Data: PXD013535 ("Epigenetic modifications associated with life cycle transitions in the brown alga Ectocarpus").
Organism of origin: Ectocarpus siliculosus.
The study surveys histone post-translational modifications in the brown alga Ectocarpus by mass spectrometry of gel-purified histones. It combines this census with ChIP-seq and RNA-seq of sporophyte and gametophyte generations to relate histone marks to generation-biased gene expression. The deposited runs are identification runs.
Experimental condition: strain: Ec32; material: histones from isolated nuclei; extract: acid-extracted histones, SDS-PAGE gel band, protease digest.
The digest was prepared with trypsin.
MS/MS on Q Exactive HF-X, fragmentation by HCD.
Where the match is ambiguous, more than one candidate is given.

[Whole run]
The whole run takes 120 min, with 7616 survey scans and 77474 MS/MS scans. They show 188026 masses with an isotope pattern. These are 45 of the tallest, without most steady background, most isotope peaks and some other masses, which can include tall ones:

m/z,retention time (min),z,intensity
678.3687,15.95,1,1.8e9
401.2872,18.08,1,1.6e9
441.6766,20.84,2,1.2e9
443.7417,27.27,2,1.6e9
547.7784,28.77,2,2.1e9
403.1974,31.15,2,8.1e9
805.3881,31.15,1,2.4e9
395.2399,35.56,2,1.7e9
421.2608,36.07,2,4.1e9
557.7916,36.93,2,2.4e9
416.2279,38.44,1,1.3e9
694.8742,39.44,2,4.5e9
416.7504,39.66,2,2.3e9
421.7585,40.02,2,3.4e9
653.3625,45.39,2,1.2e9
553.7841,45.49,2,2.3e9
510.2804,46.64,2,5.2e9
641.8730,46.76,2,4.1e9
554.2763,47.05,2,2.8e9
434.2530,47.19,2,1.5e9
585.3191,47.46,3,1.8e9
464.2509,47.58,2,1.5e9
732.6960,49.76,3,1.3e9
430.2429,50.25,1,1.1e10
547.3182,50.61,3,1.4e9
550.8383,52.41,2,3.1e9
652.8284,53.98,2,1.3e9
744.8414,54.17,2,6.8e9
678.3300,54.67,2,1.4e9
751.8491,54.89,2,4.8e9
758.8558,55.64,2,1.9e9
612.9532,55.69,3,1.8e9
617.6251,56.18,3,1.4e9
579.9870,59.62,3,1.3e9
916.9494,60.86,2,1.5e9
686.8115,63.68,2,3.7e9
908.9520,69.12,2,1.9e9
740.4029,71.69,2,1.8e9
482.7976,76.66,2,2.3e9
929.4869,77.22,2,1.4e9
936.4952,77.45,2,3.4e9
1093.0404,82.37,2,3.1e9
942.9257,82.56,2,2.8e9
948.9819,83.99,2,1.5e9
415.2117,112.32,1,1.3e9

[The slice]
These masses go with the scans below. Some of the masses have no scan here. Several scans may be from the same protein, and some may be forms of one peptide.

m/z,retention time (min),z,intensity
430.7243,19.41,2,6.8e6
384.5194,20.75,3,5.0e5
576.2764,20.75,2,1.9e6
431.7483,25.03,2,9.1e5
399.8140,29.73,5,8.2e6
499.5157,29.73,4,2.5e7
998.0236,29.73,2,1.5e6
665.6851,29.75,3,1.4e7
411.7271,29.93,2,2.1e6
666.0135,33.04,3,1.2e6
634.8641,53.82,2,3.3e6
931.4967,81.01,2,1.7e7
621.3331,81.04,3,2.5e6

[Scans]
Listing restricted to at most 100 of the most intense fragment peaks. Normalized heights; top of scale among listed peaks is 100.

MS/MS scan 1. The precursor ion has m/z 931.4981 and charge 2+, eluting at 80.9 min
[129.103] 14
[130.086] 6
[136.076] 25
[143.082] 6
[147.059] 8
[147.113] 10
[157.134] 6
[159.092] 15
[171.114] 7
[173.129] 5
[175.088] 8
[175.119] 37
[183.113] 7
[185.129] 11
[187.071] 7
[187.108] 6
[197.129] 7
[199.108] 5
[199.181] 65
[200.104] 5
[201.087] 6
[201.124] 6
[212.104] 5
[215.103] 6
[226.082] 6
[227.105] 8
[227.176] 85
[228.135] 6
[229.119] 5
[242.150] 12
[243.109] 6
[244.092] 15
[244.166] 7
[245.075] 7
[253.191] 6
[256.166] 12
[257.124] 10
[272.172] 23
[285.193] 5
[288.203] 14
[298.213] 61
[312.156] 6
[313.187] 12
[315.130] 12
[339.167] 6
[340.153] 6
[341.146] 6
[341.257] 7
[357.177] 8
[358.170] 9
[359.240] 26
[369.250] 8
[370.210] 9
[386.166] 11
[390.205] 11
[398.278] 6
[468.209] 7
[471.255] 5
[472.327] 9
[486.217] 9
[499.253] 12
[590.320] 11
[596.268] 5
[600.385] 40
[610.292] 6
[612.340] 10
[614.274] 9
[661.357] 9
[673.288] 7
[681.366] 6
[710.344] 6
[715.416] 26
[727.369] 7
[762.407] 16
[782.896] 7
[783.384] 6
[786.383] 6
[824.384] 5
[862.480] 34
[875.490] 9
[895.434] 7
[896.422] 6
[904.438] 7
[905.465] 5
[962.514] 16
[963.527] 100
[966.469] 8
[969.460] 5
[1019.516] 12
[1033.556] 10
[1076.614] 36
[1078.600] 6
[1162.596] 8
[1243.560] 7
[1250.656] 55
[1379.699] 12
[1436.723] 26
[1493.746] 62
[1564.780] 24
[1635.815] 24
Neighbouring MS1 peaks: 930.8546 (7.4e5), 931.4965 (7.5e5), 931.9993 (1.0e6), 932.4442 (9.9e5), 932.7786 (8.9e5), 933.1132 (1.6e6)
Assignment: ILAAGGEC(+71.04)ITFDQLALR (prob. 90%)
From: Cytoplasmic ribosomal protein L18 (Esi_0017_0105, D7FML2)
Ions assigned: 143.08 int(AA) | 157.13 int(LA-28) | 175.12 y(1) | 185.13 int(LA) | 187.07 int(GE) | 199.18 a(2) | 200.10 int(AAG) | 227.18 b(2) | 242.15 int(QL) | 244.09 int(DQ) | 256.17 int(LAA) | 257.12 int(AAGG) | 288.20 y(2) | 298.21 b(3) | 313.19 int(QLA) | 315.13 int(AGGE) | 341.26 a(4) | 357.18 int(DQL) | 359.24 y(3) | 369.25 b(4) | 472.33 y(4) | 600.39 y(5) | 612.34 b(7) | 715.42 y(6) | 782.90 y(14)^2 | 786.38 b(8) | 862.48 y(7) | 963.53 y(8) | 1076.61 y(9) | 1250.66 y(10) | 1379.70 y(11) | 1436.72 y(12) | 1493.75 y(13) | 1564.78 y(14) | 1635.82 y(15)

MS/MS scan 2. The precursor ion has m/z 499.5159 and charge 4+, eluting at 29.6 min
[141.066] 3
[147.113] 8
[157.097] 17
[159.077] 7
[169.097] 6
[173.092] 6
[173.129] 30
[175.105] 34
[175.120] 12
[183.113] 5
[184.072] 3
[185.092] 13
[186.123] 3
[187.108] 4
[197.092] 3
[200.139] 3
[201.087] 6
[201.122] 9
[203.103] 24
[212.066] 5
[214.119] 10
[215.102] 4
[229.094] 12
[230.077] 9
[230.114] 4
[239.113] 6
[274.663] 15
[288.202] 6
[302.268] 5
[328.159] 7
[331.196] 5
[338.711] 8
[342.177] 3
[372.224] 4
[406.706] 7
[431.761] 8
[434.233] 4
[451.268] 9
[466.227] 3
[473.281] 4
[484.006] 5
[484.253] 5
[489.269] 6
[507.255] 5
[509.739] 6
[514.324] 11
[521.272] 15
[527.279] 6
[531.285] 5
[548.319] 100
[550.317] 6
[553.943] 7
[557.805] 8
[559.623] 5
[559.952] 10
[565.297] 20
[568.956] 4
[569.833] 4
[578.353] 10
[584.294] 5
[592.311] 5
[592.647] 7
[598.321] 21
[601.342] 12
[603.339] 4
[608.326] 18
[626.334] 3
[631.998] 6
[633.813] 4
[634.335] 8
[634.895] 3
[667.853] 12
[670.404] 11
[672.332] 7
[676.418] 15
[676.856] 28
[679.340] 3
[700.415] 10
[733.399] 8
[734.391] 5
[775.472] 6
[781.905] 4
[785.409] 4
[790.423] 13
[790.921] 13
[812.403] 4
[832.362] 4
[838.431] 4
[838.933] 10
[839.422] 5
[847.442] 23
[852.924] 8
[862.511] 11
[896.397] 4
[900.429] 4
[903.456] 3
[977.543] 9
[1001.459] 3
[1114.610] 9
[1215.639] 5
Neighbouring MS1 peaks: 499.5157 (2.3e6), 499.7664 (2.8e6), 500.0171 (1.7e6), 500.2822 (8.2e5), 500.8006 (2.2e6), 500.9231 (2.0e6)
Assignment: TTVNNLHTHDSVKPYIR (prob. 99%)
From: Cytoplasmic ribosomal protein L18 (Esi_0017_0105, D7FML2)
Ions assigned: 169.10 int(SV-18) | 173.13 int(TV-28) | 175.11 a(2) | 175.12 y(1) | 183.11 int(TV-18) | 185.09 b(2)-18 | 186.12 int(VN-28) | 187.11 int(SV) | 201.12 int(TV) | 203.10 b(2) | 214.12 int(VN) | 229.09 int(NN) | 239.11 int(HT) | 274.66 y(4)^2 | 288.20 y(2) | 328.16 int(VNN) | 338.71 y(5)^2 | 342.18 int(NNL) | 431.76 y(7)^2 | 434.23 y(3)-17 | 451.27 y(3) | 489.27 y(8)^2 | 527.28 y(13)^3 | 531.29 y(4)-17 | 548.32 y(4) | 557.81 y(9)^2 | 565.30 y(14)^3 | 598.32 y(15)^3 | 608.33 y(10)^2 | 632.00 y(16)^3 | 667.85 y(11)-18^2 | 676.42 y(5) | 676.86 y(11)^2 | 733.40 y(12)^2 | 775.47 y(6) | 781.91 y(13)-17^2 | 790.42 y(13)^2 | 790.92 y(13)^2 iso1 | 838.43 y(14)-18^2 | 838.93 y(14)-17^2 | 847.44 y(14)^2 | 862.51 y(7) | 977.54 y(8) | 1114.61 y(9) | 1215.64 y(10)

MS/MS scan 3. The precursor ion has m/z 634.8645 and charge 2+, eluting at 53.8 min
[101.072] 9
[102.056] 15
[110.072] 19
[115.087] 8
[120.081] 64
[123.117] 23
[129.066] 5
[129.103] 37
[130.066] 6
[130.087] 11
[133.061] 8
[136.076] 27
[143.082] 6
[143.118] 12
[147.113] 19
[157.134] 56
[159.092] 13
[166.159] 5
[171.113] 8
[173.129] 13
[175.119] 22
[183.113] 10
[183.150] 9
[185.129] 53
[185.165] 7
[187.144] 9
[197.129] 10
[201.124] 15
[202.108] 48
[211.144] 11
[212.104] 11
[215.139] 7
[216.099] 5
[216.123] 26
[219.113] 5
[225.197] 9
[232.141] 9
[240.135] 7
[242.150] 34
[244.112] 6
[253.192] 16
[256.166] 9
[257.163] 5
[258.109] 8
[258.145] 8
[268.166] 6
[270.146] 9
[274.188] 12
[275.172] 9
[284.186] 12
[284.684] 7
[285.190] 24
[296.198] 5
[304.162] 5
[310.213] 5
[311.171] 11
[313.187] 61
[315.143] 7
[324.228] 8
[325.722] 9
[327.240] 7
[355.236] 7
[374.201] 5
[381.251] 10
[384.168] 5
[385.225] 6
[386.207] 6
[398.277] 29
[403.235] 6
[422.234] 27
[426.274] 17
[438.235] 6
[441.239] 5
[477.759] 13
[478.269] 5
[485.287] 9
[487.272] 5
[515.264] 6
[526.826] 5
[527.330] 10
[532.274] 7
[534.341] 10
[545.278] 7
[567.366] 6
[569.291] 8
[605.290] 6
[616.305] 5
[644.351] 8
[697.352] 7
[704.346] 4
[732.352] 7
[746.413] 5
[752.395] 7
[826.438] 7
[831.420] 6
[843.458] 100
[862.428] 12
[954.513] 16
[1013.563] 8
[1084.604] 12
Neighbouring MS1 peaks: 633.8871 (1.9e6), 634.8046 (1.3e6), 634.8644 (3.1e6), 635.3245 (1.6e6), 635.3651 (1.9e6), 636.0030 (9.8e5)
Assignment: ALAGLPLTEQQK (prob. 99%)
From: Uncharacterized protein (Esi_0268_0026, D7FU85)
Ions assigned: 101.07 immonium Q | 102.06 immonium E | 129.10 y(1)-18 | 130.09 y(1)-17 | 147.11 y(1) | 157.13 a(2) | 185.13 b(2) | 242.15 int(LAG) | 256.17 b(3) | 257.16 y(2)-18 | 258.15 y(2)-17 | 268.17 int(GLP) | 275.17 y(2) | 285.19 a(4) | 313.19 b(4) | 324.23 int(LPL) | 355.24 int(LAGL) | 381.25 int(GLPL) | 386.21 y(3)-17 | 398.28 a(5) | 403.24 y(3) | 422.23 y(7)^2 | 426.27 b(5) | 532.27 y(4) | 569.29 int(PLTEQ) | 697.35 int(PLTEQQ) | 746.41 y(6) | 826.44 y(7)-17 | 843.46 y(7) | 1013.56 y(9) | 1084.60 y(10)
Probably co-isolated: NKETSTAVLVGTVTDDVR (3+, m/z 635.67): 175.12 y(1) | 274.19 y(2) | 605.29 y(5) | 732.35 b(7) | 831.42 b(8) | 862.43 y(8)

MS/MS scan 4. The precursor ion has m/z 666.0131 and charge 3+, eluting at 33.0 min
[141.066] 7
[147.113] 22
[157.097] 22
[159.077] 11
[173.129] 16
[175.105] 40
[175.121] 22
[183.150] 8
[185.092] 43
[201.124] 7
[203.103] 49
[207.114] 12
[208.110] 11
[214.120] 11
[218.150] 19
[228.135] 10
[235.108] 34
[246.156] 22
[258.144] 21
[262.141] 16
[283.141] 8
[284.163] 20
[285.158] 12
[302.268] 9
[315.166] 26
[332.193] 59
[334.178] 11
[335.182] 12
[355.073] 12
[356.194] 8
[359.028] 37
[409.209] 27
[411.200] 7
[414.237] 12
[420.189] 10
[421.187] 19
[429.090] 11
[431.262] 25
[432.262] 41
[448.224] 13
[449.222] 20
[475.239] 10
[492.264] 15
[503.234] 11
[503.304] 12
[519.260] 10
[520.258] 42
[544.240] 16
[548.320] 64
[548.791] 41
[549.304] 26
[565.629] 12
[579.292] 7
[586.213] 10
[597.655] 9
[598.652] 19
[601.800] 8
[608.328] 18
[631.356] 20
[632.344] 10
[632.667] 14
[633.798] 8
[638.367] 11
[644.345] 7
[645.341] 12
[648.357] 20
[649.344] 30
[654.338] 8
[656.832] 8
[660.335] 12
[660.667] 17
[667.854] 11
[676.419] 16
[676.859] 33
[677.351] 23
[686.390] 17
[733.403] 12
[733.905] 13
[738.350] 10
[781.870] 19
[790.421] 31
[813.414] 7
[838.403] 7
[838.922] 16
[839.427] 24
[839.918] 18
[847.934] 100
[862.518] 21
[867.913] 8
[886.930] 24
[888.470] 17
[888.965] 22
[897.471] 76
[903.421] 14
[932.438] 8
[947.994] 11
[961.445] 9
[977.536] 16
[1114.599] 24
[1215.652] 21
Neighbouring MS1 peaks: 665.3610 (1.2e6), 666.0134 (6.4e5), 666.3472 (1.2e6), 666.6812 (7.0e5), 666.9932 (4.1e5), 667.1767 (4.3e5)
Relative to scan 2, this peptide measures about 0.98 Da heavier. The peaks in common include scan 2's y(7), y(8), y(9), y(10), y(10)^2, y(11)^2, y(12)^2 and y(13)^2. Shifted by that mass, divided by the ion's charge: that scan's y(14)^2 to 847.93, y(14)^3 to 565.63, y(15)^3 to 598.65.
Assignment: TTVN(+0.98)NLHTHDSVKPYIR (prob. 90%); or TTVNN(+0.98)LHTHDSVKPYIR (prob. 10%)
Localization is not certain.
From: Cytoplasmic ribosomal protein L18 (Esi_0017_0105, D7FML2)
Ions assigned, assuming the first: 175.11 a(2) | 175.12 y(1) | 185.09 b(2)-18 | 203.10 b(2) | 284.16 b(3)-18 | 548.32 y(4) | 565.63 y(14)^3 | 598.65 y(15)^3 | 608.33 y(10)^2 | 660.34 parent-17^3 | 660.67 parent-17^3 iso1 | 667.85 y(11)-18^2 | 676.42 y(5) | 676.86 y(11)^2 | 733.40 y(12)^2 | 733.91 y(12)^2 iso1 | 790.42 y(13)^2 | 838.92 y(14)-18^2 | 839.43 y(14)-17^2 | 847.93 y(14)^2 | 862.52 y(7) | 888.47 y(15)-18^2 | 888.97 y(15)-17^2 | 897.47 y(15)^2 | 947.99 y(16)^2 | 977.54 y(8) | 1114.60 y(9) | 1215.65 y(10)

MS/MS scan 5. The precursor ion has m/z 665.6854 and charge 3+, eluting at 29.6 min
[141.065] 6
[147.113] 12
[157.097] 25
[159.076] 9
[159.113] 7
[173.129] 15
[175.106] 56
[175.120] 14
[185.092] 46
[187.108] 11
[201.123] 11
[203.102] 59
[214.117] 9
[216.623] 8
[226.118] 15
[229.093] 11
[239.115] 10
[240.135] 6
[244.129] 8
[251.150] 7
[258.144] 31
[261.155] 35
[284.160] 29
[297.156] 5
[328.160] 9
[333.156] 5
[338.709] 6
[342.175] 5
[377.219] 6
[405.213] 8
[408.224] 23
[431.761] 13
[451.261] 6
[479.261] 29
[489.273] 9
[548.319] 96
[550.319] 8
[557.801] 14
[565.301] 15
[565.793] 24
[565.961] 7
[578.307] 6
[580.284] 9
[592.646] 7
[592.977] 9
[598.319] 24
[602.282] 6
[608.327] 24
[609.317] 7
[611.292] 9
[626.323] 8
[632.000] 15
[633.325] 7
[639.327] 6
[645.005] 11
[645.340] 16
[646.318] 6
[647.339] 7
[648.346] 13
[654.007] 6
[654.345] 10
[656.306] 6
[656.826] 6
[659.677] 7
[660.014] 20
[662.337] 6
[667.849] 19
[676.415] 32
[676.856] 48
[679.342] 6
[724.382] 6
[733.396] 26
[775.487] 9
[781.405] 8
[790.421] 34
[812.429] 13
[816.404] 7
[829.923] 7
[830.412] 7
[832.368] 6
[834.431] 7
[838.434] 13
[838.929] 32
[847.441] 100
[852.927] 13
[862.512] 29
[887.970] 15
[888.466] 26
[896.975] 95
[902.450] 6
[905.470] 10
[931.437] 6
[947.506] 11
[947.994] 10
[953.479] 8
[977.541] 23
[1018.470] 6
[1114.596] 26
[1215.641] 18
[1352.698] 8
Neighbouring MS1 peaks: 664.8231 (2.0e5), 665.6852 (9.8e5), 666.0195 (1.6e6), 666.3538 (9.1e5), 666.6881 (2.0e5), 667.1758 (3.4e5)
Same neutral mass as scan 2, in a different charge state and at about the same time. Shared peaks include scan 2's y(10)^2, y(11)^2, y(12)^2, y(13)^2, y(14)^2, y(14)^3, y(15)^3 and y(16)^3.
Assignment: TTVNNLHTHDSVKPYIR (prob. 99%)
From: Cytoplasmic ribosomal protein L18 (Esi_0017_0105, D7FML2)
Ions assigned: 159.11 int(SV-28) | 173.13 int(TV-28) | 175.11 a(2) | 175.12 y(1) | 185.09 b(2)-18 | 187.11 int(SV) | 201.12 int(TV) | 203.10 b(2) | 214.12 int(VN) | 229.09 int(NN) | 239.12 int(HT) | 251.15 int(LH) | 284.16 b(3)-18 | 328.16 int(VNN) | 338.71 y(5)^2 | 342.18 int(NNL) | 431.76 y(7)^2 | 451.26 y(3) | 489.27 y(8)^2 | 548.32 y(4) | 557.80 y(9)^2 | 565.30 y(14)^3 | 598.32 y(15)^3 | 608.33 y(10)^2 | 626.32 b(6)-17 | 632.00 y(16)^3 | 659.68 parent-18^3 | 660.01 parent-17^3 | 667.85 y(11)-18^2 | 676.42 y(5) | 676.86 y(11)^2 | 733.40 y(12)^2 | 775.49 y(6) | 781.41 y(13)-18^2 | 790.42 y(13)^2 | 838.43 y(14)-18^2 | 838.93 y(14)-17^2 | 847.44 y(14)^2 | 862.51 y(7) | 887.97 y(15)-18^2 | 888.47 y(15)-17^2 | 896.98 y(15)^2 | 902.45 b(16)-17^2 | 947.51 y(16)^2 | 977.54 y(8) | 1114.60 y(9) | 1215.64 y(10) | 1352.70 y(11)

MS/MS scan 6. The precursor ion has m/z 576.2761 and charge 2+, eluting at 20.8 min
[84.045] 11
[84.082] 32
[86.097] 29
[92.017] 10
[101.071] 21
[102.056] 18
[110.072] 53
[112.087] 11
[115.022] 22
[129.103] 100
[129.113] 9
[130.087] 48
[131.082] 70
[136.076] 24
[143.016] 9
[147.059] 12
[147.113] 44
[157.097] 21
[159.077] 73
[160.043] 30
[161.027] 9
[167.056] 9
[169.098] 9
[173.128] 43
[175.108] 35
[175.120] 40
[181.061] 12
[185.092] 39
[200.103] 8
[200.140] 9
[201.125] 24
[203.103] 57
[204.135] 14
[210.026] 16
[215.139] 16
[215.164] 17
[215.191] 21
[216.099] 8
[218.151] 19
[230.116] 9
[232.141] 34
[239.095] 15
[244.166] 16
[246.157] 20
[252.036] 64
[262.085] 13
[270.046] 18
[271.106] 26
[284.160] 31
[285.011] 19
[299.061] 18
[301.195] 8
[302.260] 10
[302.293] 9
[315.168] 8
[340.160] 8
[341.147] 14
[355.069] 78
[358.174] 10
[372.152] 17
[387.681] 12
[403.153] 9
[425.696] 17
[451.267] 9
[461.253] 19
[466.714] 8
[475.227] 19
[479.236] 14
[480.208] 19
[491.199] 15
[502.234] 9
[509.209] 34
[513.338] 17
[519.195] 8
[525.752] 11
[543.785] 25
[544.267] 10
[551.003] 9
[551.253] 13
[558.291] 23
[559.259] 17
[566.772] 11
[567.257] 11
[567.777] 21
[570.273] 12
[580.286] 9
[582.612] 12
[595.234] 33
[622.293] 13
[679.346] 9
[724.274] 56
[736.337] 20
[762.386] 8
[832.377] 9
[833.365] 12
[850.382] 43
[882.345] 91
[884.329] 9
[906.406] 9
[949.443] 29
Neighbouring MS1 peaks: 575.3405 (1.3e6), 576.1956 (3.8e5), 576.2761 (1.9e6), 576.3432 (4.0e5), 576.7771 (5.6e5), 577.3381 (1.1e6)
Against scan 5, the neutral mass is about 843.50 Da lighter. The peaks in common include that scan's b(2). Shifted by that mass, divided by the ion's charge: that scan's y(9) to 271.11 (y(2) here), y(10) to 372.15 (y(3) here), y(11) to 509.21 (y(4) here), y(14)^2 to 425.70 (y(7)^2 here), y(15)^2 to 475.23 (y(8)^2 here).
Assignment: TTVNNLHTHD (prob. 99%)
From: Cytoplasmic ribosomal protein L18 (Esi_0017_0105, D7FML2)
Ions assigned: 86.10 immonium L/I | 110.07 immonium H | 175.11 a(2) | 185.09 b(2)-18 | 203.10 b(2) | 271.11 y(2) | 284.16 b(3)-18 | 315.17 int(TVN) | 372.15 y(3) | 425.70 y(7)^2 | 466.71 y(8)-17^2 | 475.23 y(8)^2 | 479.24 int(NNLH) | 491.20 y(4)-18 | 509.21 y(4) | 525.75 y(9)^2 | 622.29 y(5) | 736.34 y(6) | 762.39 b(7)-18 | 832.38 y(7)-18 | 833.37 y(7)-17 | 850.38 y(7) | 949.44 y(8)

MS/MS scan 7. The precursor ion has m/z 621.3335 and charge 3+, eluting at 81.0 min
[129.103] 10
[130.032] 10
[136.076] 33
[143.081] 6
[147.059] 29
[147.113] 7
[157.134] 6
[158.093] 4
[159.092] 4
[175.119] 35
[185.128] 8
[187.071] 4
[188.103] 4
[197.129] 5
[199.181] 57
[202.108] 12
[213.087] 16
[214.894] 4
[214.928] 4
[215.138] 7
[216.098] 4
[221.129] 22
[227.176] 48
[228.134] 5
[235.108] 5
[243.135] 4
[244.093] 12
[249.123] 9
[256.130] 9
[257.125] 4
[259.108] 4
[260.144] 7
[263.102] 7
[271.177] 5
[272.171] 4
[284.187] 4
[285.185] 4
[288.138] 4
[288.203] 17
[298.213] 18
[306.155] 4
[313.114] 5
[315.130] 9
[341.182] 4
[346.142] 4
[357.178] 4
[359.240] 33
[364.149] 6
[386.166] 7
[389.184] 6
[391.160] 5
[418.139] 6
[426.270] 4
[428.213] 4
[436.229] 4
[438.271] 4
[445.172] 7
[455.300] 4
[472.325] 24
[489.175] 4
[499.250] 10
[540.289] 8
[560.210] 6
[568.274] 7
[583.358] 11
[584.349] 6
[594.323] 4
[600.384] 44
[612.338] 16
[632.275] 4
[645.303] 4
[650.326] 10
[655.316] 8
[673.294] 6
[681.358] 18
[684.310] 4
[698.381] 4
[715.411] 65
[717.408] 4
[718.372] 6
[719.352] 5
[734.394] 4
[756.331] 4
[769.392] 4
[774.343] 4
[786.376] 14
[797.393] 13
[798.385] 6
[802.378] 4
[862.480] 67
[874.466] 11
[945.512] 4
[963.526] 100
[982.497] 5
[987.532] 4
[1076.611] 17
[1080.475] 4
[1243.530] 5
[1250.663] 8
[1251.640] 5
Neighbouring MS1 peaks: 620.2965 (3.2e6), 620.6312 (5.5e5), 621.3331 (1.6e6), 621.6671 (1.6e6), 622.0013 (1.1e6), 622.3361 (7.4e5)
Same neutral mass as scan 1, in a different charge state and at about the same time. Shared peaks include scan 1's y(3), y(4), y(5), y(6), y(7), y(8), y(9) and y(10).
Assignment: ILAAGGEC(+71.04)ITFDQLALR (prob. 90%)
From: Cytoplasmic ribosomal protein L18 (Esi_0017_0105, D7FML2)
Ions assigned: 143.08 int(AA) | 157.13 int(LA-28) | 158.09 y(1)-17 | 175.12 y(1) | 185.13 int(LA) | 187.07 int(GE) | 197.13 int(IT-18) | 199.18 a(2) | 215.14 int(IT) | 216.10 int(DQ-28) | 221.13 int(TF-28) | 227.18 b(2) | 235.11 int(FD-28) | 244.09 int(DQ) | 249.12 int(TF) | 257.13 int(AAGG) | 260.14 int(C(+71.04)I-28) | 263.10 int(FD) | 271.18 y(2)-17 | 288.14 int(C(+71.04)I) | 288.20 y(2) | 298.21 b(3) | 315.13 int(AGGE) | 346.14 int(TFD-18) | 357.18 int(DQL) | 359.24 y(3) | 364.15 int(TFD) | 389.18 int(C(+71.04)IT) | 391.16 int(FDQ) | 418.14 int(GGEC(+71.04)) | 426.27 b(5) | 428.21 int(DQLA) | 455.30 y(4)-17 | 472.33 y(4) | 583.36 y(5)-17 | 594.32 b(7)-18 | 600.38 y(5) | 612.34 b(7) | 698.38 y(6)-17 | 715.41 y(6) | 786.38 b(8) | 862.48 y(7) | 945.51 y(8)-18 | 963.53 y(8) | 982.50 b(10)-18 | 1076.61 y(9) | 1250.66 y(10)

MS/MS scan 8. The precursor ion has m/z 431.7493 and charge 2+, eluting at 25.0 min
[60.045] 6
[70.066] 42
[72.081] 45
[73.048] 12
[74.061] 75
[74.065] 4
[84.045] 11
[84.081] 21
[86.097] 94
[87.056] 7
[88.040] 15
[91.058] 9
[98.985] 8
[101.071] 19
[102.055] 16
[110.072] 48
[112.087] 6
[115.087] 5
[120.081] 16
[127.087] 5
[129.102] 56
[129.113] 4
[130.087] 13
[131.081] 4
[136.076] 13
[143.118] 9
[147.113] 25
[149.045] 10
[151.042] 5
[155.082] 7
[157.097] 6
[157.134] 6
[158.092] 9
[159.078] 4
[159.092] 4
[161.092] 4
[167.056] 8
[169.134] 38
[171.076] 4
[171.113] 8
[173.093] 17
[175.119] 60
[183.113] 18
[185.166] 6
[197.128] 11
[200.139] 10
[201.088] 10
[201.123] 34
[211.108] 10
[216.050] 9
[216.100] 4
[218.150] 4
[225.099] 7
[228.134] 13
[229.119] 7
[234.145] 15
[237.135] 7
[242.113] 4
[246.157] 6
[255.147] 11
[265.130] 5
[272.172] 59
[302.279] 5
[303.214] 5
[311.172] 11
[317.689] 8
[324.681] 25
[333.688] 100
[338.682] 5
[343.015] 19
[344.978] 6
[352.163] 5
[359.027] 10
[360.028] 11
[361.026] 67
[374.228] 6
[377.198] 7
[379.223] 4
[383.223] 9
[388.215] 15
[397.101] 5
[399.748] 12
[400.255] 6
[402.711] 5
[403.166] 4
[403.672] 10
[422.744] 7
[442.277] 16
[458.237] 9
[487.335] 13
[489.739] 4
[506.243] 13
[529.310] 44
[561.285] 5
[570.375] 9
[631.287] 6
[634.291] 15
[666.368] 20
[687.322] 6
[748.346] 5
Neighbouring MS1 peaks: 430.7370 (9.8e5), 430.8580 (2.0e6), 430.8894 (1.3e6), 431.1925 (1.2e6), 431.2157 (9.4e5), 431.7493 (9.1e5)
Assignment: not identified

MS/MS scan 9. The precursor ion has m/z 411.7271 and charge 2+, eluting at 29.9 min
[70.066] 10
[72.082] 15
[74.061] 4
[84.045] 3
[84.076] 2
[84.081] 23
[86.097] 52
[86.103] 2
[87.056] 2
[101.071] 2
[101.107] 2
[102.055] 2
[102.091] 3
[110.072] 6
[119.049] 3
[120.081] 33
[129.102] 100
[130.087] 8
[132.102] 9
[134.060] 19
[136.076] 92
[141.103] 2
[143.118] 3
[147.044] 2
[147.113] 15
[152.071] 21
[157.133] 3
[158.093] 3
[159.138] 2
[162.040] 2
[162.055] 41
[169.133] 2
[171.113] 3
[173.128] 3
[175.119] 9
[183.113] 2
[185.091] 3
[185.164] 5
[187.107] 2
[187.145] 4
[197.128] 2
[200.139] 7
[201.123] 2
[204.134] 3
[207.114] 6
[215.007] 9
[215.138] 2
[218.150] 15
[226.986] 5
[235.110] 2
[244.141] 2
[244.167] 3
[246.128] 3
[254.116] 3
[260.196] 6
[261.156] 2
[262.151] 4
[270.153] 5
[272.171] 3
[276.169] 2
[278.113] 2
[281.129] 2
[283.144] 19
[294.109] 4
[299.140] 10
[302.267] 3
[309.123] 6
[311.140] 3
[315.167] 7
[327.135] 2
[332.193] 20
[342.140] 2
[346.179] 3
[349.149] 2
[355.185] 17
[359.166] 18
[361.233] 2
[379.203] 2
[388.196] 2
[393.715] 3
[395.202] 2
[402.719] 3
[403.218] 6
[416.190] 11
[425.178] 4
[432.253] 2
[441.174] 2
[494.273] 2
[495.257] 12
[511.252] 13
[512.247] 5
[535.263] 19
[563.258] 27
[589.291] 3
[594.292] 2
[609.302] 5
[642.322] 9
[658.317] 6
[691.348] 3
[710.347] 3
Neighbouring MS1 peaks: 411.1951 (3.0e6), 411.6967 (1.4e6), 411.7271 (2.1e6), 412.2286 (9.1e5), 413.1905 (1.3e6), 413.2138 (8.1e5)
Assignment: RSN(+0.98)GFKI (prob. 40%)
From: Cytoplasmic ribosomal protein L18 (Esi_0017_0105, D7FML2), if the peptide is right
Ions assigned: 84.08 immonium K-17 | 86.10 immonium L/I | 101.11 immonium K | 120.08 immonium F | 132.10 y(1) | 244.14 b(2) | 260.20 y(2) | 342.14 b(3)-17 | 346.18 b(6)^2 | 359.17 b(3) | 388.20 a(4) | 402.72 parent-18^2 | 403.22 parent-17^2 | 416.19 b(4) | 535.26 a(5) | 563.26 b(5) | 691.35 b(6)

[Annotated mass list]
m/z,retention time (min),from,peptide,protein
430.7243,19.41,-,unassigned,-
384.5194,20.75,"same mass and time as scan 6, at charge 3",TTVNNLHTHD,Cytoplasmic ribosomal protein L18 (D7FML2)
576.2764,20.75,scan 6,TTVNNLHTHD,Cytoplasmic ribosomal protein L18 (D7FML2)
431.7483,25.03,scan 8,unassigned,-
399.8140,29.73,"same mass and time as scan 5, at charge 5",TTVNNLHTHDSVKPYIR,Cytoplasmic ribosomal protein L18 (D7FML2)
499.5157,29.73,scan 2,TTVNNLHTHDSVKPYIR,Cytoplasmic ribosomal protein L18 (D7FML2)
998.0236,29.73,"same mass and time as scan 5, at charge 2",TTVNNLHTHDSVKPYIR,Cytoplasmic ribosomal protein L18 (D7FML2)
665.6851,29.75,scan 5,TTVNNLHTHDSVKPYIR,Cytoplasmic ribosomal protein L18 (D7FML2)
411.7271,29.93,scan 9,RSN(+0.98)GFKI (only a guess),"Cytoplasmic ribosomal protein L18 (D7FML2), if the peptide is right"
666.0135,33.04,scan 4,TTVN(+0.98)NLHTHDSVKPYIR (site uncertain),Cytoplasmic ribosomal protein L18 (D7FML2)
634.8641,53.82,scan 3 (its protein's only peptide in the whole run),ALAGLPLTEQQK,Uncharacterized protein (D7FU85) (rests on one peptide)
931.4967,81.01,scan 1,ILAAGGEC(+71.04)ITFDQLALR,Cytoplasmic ribosomal protein L18 (D7FML2)
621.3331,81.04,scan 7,ILAAGGEC(+71.04)ITFDQLALR,Cytoplasmic ribosomal protein L18 (D7FML2)

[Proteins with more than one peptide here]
- Scans 1, 2, 4, 5, 6 and 7: 3 peptides of Cytoplasmic ribosomal protein L18 (Esi_0017_0105, D7FML2). These scans cover residues 113-129 and 156-172 of its 192 residues. Scan 9 may belong here too.